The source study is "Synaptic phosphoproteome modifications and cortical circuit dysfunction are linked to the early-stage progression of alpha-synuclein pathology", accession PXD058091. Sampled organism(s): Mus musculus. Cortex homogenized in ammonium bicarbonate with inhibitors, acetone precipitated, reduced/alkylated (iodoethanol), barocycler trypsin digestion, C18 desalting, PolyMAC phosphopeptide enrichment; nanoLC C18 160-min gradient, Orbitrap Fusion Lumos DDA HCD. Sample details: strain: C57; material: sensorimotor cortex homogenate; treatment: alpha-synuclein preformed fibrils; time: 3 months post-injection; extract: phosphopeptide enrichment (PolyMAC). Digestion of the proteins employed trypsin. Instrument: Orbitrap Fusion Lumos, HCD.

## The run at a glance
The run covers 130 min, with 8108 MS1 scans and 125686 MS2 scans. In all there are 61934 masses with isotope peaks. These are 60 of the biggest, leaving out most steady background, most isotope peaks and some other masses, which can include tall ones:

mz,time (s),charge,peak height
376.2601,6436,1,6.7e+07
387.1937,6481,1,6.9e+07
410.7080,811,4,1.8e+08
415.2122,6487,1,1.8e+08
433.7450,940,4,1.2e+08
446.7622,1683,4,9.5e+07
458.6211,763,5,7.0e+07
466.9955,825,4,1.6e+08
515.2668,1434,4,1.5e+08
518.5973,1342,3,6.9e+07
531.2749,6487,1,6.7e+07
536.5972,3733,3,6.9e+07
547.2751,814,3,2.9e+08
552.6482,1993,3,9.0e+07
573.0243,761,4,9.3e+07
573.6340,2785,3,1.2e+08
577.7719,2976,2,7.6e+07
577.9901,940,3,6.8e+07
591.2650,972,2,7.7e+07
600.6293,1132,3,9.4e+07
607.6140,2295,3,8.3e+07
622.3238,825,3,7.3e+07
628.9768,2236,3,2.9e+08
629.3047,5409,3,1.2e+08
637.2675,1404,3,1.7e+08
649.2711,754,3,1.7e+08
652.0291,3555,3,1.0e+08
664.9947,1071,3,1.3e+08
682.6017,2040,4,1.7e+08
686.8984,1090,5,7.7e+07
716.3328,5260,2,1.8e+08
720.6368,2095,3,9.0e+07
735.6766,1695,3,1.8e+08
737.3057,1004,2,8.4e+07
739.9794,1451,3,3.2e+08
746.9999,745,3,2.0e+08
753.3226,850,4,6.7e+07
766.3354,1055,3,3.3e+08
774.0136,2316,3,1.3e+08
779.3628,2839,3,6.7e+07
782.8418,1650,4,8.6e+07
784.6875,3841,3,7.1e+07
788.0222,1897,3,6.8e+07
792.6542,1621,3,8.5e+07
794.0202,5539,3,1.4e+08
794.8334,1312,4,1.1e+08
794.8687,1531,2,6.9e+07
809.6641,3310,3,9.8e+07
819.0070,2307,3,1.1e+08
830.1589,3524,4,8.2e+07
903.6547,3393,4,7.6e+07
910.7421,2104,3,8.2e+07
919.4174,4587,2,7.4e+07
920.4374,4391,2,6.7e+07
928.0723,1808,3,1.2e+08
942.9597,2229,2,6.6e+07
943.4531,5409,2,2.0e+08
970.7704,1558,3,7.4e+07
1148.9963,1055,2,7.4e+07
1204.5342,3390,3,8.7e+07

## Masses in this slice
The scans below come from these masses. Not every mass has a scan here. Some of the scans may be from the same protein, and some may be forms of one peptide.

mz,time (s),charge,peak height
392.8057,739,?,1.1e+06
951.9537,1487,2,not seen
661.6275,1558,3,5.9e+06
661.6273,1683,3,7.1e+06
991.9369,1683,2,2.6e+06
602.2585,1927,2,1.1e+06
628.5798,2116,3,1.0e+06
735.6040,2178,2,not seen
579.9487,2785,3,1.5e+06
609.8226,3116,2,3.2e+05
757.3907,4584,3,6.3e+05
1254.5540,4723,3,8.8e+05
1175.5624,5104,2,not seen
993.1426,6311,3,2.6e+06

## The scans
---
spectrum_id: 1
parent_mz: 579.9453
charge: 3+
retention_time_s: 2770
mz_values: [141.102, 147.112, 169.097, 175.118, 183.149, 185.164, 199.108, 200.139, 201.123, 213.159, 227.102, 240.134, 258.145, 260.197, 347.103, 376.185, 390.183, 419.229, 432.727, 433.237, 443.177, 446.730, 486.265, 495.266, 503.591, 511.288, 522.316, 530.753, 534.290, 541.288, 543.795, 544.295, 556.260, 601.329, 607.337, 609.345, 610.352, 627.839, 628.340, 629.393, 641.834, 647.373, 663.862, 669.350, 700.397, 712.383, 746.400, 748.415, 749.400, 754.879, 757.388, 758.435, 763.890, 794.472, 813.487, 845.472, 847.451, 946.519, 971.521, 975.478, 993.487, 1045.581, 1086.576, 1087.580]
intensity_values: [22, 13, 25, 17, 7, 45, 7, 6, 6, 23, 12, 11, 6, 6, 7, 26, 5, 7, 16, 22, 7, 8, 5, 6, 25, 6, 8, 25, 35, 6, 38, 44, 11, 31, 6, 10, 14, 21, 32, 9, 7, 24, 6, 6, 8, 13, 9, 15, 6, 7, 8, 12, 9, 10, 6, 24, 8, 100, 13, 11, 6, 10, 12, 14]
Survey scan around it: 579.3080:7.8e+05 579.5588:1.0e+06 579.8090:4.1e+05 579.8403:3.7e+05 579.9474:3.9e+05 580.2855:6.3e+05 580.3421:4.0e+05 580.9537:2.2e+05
What each peak is:
147.112 y1 +K
433.237 y4 +SAQ
534.290 y5 +T
647.373 y6 +L
748.415 y7 +T
845.472 y8 +P
556.260 b5
669.350 b6 +L
258.145 y2-NH3
971.521 y10-H3PO4
486.265 y10-H3PO4²⁺
607.337 y12-H3PO4²⁺
763.890 y15-H3PO4²⁺
993.487 b10-H3PO4
183.149 a2
443.177 internal PESE
Matches:
- IPESELGS[+79.9663]PTLTSAQK, fairly high, 90%
Probably co-isolated: IVTSEEVIIR (2+), giving y1 175.118, b2 213.159, y5 629.393, y6 758.435, y8 946.519, y9 1045.581

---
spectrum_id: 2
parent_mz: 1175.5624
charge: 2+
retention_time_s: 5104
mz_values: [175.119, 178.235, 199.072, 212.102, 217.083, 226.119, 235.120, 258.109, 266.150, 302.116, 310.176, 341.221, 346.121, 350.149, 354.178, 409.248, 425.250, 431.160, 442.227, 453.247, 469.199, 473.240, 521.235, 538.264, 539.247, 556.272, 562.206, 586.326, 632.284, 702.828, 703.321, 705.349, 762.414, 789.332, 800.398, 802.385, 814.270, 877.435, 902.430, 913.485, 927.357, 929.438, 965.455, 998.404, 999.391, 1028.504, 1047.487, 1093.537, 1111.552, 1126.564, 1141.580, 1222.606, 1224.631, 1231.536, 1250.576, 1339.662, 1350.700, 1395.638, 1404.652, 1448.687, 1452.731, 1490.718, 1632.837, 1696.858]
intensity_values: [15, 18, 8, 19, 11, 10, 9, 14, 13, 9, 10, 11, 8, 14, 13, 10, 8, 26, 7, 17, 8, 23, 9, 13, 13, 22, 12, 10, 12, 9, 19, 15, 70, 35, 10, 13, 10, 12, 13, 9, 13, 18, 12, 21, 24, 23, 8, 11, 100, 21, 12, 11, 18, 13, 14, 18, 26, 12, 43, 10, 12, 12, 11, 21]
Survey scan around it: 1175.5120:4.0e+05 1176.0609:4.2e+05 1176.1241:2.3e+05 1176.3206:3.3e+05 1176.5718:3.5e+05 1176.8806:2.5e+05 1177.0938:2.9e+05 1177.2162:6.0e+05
What each peak is:
310.176 y2 +YK
409.248 y3 +V
762.414 y7
877.435 y8 +D
1111.552 y10 +PH
556.272 y10²⁺
1224.631 y11 +I
1339.662 y12 +D
1452.731 y13 +L
800.398 y14²⁺ +F
1696.858 y15 +P
1093.537 y10-H2O
442.227 b5-H3PO4
913.485 b9-H3PO4
1028.504 b10-H3PO4
1141.580 b11-H3PO4
1490.718 b14-H3PO4
1126.564 prec-H3PO4²⁺
354.178 internal PNAA
453.247 internal PNAAV
473.240 internal PFLD
Matches:
- IGSTT[+79.9663]NPFLDIPHDPNAAVYK, low, 40%
- IGS[+79.9663]TTNPFLDIPHDPNAAVYK, very low, 30%
- IGST[+79.9663]TNPFLDIPHDPNAAVYK, very low, 30%

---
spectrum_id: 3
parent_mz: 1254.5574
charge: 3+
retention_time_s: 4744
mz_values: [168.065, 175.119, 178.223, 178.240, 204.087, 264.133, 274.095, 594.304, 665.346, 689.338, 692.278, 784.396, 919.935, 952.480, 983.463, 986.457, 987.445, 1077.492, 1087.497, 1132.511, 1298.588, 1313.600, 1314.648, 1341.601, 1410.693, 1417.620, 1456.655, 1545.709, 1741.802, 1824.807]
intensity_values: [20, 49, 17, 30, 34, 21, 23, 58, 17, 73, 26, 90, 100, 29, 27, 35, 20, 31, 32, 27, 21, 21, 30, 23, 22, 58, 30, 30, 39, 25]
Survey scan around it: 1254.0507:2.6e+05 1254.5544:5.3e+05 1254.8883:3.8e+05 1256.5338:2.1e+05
What each peak is:
175.119 y1 +R
784.396 y6
986.457 y8 +SN[+0.9840]
1087.497 y9 +T
689.338 b6
1077.492 b9 +PQY
1341.601 b11 +TY
1132.511 b19²⁺
1824.807 b15-H2O
Matches:
- RPYTGNPQYTYNNWSPPVQS[+79.9663]NETSN[+0.9840]GYFLER at M+1, fairly high, 90%

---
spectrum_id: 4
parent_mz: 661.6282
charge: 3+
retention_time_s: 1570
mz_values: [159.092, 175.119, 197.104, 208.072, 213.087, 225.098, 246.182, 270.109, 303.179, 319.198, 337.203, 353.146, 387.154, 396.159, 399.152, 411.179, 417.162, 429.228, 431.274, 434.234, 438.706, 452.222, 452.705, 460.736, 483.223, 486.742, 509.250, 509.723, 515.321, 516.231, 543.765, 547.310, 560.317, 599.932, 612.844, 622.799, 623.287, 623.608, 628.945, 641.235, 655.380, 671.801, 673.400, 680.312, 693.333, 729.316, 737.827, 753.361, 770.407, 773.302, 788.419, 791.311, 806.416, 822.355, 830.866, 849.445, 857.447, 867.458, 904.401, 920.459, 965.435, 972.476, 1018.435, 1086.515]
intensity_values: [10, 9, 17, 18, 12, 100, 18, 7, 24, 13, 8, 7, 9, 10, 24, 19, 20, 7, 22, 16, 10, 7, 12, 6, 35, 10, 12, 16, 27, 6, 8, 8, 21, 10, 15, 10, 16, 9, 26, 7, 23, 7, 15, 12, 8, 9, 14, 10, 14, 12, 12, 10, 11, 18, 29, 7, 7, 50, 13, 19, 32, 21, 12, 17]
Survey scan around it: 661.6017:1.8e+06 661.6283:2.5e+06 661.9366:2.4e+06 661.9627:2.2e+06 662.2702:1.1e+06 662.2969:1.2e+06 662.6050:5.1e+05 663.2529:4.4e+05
What each peak is:
319.198 y3 +TAK
515.321 y5 +PV
753.361 y7 +AS[+79.9663]
965.435 y9 +PD
483.223 y9²⁺
791.311 b7
396.159 b7²⁺
904.401 b8 +L
452.705 b8²⁺
1018.435 b9 +N
509.723 b9²⁺
655.380 y7-H3PO4
770.407 y8-H3PO4
867.458 y9-H3PO4
434.234 y9-H3PO4²⁺
680.312 y13-NH3²⁺
509.250 b5-H3PO4
693.333 b7-H3PO4
773.302 b7-H2O
387.154 b7-H2O²⁺
806.416 b8-H3PO4
920.459 b9-H3PO4
460.736 b9-H3PO4²⁺
Matches:
- KSHSS[+79.9663]PSLNPDAS[+79.9663]PVTAK, low, 60%
- KSHS[+79.9663]SPSLNPDAS[+79.9663]PVTAK, very low, 15%
- KS[+79.9663]HSSPSLNPDAS[+79.9663]PVTAK, very low, 10%

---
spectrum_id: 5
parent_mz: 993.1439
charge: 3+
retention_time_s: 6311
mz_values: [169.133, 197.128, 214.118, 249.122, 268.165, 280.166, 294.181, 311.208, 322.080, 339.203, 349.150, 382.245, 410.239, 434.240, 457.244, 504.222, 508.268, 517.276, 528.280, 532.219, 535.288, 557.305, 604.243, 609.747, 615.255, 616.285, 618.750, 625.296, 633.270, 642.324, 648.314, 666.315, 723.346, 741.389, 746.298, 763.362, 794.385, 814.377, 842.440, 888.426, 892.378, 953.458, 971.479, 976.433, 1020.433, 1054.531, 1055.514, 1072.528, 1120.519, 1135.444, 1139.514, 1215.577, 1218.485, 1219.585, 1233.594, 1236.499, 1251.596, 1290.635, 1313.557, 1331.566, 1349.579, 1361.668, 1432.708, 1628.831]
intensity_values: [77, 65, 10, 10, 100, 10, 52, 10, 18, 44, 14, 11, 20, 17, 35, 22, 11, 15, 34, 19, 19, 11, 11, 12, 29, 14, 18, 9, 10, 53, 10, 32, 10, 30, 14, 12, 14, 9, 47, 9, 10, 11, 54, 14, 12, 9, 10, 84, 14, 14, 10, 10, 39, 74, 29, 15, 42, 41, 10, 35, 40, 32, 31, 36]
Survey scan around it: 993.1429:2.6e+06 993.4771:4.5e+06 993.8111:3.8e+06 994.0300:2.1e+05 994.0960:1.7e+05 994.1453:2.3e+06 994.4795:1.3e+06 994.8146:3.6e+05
What each peak is:
294.181 y2 +FK
457.244 y3 +Y
528.280 y4 +A
642.324 y5 +N
741.389 y6 +V
842.440 y7 +T
971.479 y8 +E
1072.528 y9 +T
1219.585 y10 +F
1290.635 y11 +A
1361.668 y12 +A
1432.708 y13 +A
1628.831 y15 +PV
322.080 b3 +GPS[+79.9663]
532.219 b5 +PL
633.270 b6 +T
1020.433 b10
1135.444 b11 +D
1236.499 b12 +T
1349.579 b13 +L
625.296 y5-NH3
1054.531 y9-H2O
1055.514 y9-NH3
434.240 b5-H3PO4
535.288 b6-H3PO4
615.255 b6-H2O
746.298 b7-H2O
723.346 b8-H3PO4
794.385 b9-H3PO4
1218.485 b12-H2O
1251.596 b13-H3PO4
1331.566 b13-H2O
504.222 a5
169.133 internal PV-CO
197.128 internal PV
214.118 internal VN
249.122 internal FT
268.165 internal PVA
339.203 internal PVAA
349.150 internal NAY
410.239 internal PVAAA
557.305 internal PVAAAF
Matches:
- GPS[+79.9663]PLTMGAQDTLPVAAAFTETVNAYFK, high, 99%

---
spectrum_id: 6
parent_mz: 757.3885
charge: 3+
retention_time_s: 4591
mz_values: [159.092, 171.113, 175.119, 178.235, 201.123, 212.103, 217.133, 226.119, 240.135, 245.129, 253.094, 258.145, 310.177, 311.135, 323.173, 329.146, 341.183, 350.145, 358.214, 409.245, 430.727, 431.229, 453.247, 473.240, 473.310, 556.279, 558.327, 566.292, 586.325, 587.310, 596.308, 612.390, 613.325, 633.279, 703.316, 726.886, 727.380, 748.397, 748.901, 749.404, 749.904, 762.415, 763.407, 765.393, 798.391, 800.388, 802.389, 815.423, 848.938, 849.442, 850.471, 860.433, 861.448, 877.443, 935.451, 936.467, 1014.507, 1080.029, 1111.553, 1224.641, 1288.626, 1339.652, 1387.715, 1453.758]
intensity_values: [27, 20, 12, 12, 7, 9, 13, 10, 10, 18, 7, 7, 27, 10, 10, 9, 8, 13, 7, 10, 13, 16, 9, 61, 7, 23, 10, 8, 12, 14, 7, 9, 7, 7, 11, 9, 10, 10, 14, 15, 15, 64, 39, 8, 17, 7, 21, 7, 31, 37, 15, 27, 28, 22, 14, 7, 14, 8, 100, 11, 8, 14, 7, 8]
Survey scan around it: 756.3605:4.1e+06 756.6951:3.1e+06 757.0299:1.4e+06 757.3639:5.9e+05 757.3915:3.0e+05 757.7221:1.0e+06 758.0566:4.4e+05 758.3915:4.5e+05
What each peak is:
310.177 y2 +YK
409.245 y3 +V
762.415 y7
877.443 y8 +D
1014.507 y9 +H
1111.553 y10 +P
556.279 y10²⁺
1224.641 y11 +I
1339.652 y12 +D
726.886 y13²⁺ +L
848.938 y15²⁺ +PF
171.113 b2 +IG
258.145 b3 +S
240.135 b3-H2O
341.183 b4-H2O
800.388 b8-H2O
350.145 internal PHD
358.214 internal PFL
453.247 internal PNAAV
473.240 internal PFLD
586.325 internal PFLDI
849.442 y15²⁺ M+1
Matches:
- IGSTTNPFLDIPHDPNAAVYK, high, 99%

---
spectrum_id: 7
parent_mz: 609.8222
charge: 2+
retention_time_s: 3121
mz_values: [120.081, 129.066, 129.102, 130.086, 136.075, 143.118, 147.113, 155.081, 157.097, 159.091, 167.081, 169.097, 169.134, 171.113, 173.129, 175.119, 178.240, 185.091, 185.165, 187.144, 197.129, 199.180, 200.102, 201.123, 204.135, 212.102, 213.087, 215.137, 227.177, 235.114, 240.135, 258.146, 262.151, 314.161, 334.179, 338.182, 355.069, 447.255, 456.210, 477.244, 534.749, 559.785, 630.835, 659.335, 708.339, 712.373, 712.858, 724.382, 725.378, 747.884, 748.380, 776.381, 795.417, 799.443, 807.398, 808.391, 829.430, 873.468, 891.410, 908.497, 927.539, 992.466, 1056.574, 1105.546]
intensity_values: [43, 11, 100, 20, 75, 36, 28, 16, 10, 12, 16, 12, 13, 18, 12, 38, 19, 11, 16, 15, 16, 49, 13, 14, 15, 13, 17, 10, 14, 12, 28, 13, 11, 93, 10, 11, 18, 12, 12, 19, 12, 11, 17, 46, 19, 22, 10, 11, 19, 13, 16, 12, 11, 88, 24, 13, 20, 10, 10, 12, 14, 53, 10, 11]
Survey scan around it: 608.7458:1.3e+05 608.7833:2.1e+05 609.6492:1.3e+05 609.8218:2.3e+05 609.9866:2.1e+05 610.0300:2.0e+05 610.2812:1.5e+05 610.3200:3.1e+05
What each peak is:
147.113 y1 +K
477.244 y4 +SGW
776.381 y7 +EAV
891.410 y8 +D
992.466 y9 +T
1105.546 y10 +L
227.177 b2 +IL
829.430 b8
129.102 y1-H2O
130.086 y1-NH3
724.382 b7-H2O
199.180 a2
159.091 Imm-W
Matches:
- ILTDEAVSGWK, high, 99%

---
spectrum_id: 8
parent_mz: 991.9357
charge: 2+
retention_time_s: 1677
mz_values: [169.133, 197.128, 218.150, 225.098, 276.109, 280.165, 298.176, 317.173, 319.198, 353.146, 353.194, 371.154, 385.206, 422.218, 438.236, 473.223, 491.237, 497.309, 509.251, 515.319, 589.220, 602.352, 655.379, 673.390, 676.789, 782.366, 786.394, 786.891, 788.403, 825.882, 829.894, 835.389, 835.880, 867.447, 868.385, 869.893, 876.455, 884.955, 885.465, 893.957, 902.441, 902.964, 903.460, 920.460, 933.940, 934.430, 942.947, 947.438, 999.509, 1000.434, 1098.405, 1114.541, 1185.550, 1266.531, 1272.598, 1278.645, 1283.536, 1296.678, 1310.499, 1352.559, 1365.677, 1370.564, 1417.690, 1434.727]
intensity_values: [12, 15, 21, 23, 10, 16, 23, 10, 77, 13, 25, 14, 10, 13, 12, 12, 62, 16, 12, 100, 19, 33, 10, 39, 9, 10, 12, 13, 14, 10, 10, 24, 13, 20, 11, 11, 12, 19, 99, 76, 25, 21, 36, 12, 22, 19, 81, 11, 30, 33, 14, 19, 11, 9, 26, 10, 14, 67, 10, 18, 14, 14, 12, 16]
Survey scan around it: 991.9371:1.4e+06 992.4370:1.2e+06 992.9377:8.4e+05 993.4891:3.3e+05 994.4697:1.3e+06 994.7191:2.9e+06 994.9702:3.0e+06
What each peak is:
218.150 y2 +AK
319.198 y3 +T
515.319 y5 +PV
602.352 y6 +S
673.390 y7 +A
885.465 y9 +PD
999.509 y10 +N
1296.678 y13 +PSL
353.194 b3 +KSH
1098.405 b9
1310.499 b11 +PD
497.309 y5-H2O
655.379 y7-H2O
867.447 y9-H2O
835.389 y16-H3PO4²⁺
422.218 b4-H3PO4
589.220 b5-H3PO4
1000.434 b9-H3PO4
1283.536 b12-H3PO4
1370.564 b13-H3PO4
869.893 b17-H3PO4²⁺
942.947 prec-H3PO4²⁺
169.133 internal PV-CO
197.128 internal PV
225.098 internal SH
280.165 internal PSL-H2O
298.176 internal PSL
371.154 internal PDAS
385.206 internal SPVT
Matches:
- KSHS[+79.9663]S[+79.9663]PSLNPDASPVTAK, fairly high, 85%
- none of these, very low, 15%

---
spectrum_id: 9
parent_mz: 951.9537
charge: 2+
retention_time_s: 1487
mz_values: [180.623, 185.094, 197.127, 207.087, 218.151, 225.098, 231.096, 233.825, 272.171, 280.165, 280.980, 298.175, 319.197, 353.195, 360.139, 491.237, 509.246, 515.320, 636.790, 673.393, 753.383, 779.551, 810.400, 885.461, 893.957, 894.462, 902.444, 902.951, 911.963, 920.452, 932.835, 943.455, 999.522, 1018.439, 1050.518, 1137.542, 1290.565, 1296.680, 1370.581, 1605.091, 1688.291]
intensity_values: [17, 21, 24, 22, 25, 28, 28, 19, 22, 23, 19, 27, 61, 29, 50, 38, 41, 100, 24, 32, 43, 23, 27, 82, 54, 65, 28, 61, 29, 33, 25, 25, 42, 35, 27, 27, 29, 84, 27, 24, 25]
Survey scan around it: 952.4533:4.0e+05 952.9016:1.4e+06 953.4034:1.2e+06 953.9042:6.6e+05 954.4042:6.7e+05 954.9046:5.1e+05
Against scan 8, this peptide measures about 79.96 Da lighter. Recurring here: that scan's b3, y2, y3, y5, y7, y9, y10 and y13. Moved by the same mass: that scan's b9 to 1018.439.
What each peak is:
218.151 y2 +AK
319.197 y3 +T
515.320 y5 +PV
673.393 y7 +AS
885.461 y9 +PD
999.522 y10 +N
1296.680 y13 +PSL
353.195 b3 +KSH
1018.439 b9
509.246 b5-H3PO4
920.452 b9-H3PO4
1370.581 b13-H2O
902.951 prec-H3PO4²⁺
943.455 prec-NH3²⁺
185.094 internal PS
197.127 internal PV
207.087 internal SH-H2O
225.098 internal SH
280.165 internal PSL-H2O
298.175 internal PSL
Matches:
- KSHSS[+79.9663]PSLNPDASPVTAK, medium, 70%
- KSHS[+79.9663]SPSLNPDASPVTAK, very low, 15%

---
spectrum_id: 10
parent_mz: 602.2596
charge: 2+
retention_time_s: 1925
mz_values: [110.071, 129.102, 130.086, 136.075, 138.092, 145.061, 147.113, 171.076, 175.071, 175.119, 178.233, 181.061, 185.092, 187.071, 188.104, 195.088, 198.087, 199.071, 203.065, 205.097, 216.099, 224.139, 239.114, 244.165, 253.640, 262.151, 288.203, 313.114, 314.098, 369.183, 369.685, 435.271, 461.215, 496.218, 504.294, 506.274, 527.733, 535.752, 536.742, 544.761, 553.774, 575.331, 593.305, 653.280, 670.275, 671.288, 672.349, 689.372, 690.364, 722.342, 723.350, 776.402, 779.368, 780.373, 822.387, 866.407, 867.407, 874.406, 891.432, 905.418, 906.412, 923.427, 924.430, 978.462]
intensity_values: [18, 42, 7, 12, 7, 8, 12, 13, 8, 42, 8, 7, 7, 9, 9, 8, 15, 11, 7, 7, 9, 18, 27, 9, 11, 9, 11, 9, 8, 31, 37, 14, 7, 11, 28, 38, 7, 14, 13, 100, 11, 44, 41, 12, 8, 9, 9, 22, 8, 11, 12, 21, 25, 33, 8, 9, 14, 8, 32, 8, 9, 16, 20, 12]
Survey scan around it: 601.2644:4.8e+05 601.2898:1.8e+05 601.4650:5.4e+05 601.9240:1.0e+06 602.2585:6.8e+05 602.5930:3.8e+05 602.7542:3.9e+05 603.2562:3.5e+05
What each peak is:
175.119 y1 +R
262.151 y2 +S
506.274 y4 +PF
593.305 y5 +S
722.342 y6 +E
779.368 y7 +G
866.407 y8 +S
923.427 y9 +G
905.418 y9-H2O
Matches:
- S[+79.9663]IGSGESPFSR, high, 98%

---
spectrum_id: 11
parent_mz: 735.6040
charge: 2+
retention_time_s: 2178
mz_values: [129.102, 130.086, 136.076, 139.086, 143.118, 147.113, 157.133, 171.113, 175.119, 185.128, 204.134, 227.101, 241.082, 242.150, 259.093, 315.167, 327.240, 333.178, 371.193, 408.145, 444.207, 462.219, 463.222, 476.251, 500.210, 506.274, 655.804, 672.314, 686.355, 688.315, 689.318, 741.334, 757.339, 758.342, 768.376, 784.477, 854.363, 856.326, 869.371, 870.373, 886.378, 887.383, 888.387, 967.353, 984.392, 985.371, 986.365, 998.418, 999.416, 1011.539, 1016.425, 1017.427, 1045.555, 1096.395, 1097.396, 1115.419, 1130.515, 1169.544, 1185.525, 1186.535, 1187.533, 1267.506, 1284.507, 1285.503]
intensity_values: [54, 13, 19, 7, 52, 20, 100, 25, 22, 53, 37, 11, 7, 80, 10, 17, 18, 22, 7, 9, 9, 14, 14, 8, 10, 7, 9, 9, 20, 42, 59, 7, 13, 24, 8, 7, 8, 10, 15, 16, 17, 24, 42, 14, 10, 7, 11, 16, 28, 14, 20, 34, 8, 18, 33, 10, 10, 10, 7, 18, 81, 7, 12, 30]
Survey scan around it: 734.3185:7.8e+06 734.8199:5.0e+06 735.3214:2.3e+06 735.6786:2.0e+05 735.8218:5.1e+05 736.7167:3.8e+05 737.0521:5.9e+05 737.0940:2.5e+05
What each peak is: none made
Matches: not identified

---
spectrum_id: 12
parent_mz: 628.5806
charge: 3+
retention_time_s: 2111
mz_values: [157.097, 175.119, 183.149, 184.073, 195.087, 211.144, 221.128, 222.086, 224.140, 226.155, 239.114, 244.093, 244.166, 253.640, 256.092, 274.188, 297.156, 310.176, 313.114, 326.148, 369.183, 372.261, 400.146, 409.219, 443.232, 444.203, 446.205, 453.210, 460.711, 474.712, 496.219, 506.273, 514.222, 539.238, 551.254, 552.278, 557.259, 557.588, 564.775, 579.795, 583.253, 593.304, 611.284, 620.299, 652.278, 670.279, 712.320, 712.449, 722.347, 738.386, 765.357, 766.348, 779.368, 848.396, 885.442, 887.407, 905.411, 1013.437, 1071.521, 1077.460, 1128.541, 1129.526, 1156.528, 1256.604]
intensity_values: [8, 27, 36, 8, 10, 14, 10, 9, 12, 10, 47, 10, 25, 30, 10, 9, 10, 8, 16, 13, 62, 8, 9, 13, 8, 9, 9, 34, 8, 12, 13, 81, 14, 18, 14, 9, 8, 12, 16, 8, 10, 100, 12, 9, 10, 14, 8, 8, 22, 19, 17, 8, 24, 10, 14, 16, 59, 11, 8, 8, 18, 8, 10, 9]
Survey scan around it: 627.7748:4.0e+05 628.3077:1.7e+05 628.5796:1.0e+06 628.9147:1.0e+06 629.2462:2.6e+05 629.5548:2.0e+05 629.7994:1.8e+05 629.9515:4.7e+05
Compared with scan 10, the neutral mass is about 680.22 Da heavier. Recurring here: that scan's y1, y4, y5, y6 and y7.
What each peak is:
175.119 y1 +R
409.219 y3 +FS
506.273 y4 +P
253.640 y4²⁺
593.304 y5 +S
297.156 y5²⁺
722.347 y6 +E
779.368 y7 +G
239.114 b2 +TH
326.148 b3 +S
514.222 b5 +TS
848.396 y8-H3PO4
905.411 y9-H3PO4
453.210 y9-H3PO4²⁺
496.219 b5-H2O
670.279 b7-H3PO4
Matches:
- THSTSS[+79.9663]SIGS[+79.9663]GESPFSR, low, 55%
- THSTSSS[+79.9663]IGS[+79.9663]GESPFSR, very low, 25%
- THSTS[+79.9663]SSIGS[+79.9663]GESPFSR, very low, 10%
- THST[+79.9663]SSSIGS[+79.9663]GESPFSR, very low, 5%

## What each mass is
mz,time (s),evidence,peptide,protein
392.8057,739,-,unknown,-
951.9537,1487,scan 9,KSHSS[+79.9663]PSLNPDASPVTAK (site uncertain),Psd3
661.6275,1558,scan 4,KSHSS[+79.9663]PSLNPDAS[+79.9663]PVTAK (site uncertain),Psd3
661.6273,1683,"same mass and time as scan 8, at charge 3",KSHS[+79.9663]S[+79.9663]PSLNPDASPVTAK,Psd3
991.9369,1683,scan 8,KSHS[+79.9663]S[+79.9663]PSLNPDASPVTAK,Psd3
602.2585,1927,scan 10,S[+79.9663]IGSGESPFSR,Ndrg3
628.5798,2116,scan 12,THSTSS[+79.9663]SIGS[+79.9663]GESPFSR (site uncertain),Ndrg3
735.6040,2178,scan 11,unknown,-
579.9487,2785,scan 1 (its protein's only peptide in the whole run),IPESELGS[+79.9663]PTLTSAQK,Tanc2 (rests on one peptide)
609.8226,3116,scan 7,ILTDEAVSGWK,Usp9x
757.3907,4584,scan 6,IGSTTNPFLDIPHDPNAAVYK,Psd3
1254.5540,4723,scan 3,RPYTGNPQYTYNNWSPPVQS[+79.9663]NETSN[+0.9840]GYFLER at M+1,Usp9x
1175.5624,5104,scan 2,IGSTT[+79.9663]NPFLDIPHDPNAAVYK (site uncertain),Psd3
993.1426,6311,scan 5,GPS[+79.9663]PLTMGAQDTLPVAAAFTETVNAYFK,Sgip1

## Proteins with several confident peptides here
- Scans 2, 4, 6, 8 and 9: 2 peptides of PH and SEC7 domain-containing protein 3 (Psd3, Q2PFD7). These scans cover residues 757-777 and 997-1014 of its 1037 residues.
- Scans 3 and 7: 2 peptides of Ubiquitin carboxyl-terminal hydrolase 9X (Usp9x, P70398). These scans cover residues 131-141 and 2429-2459 of its 2559 residues.
- Scans 10 and 12: 2 peptides of Protein NDRG3 (Ndrg3, Q9QYF9). These scans cover residues 329-345 of its 375 residues.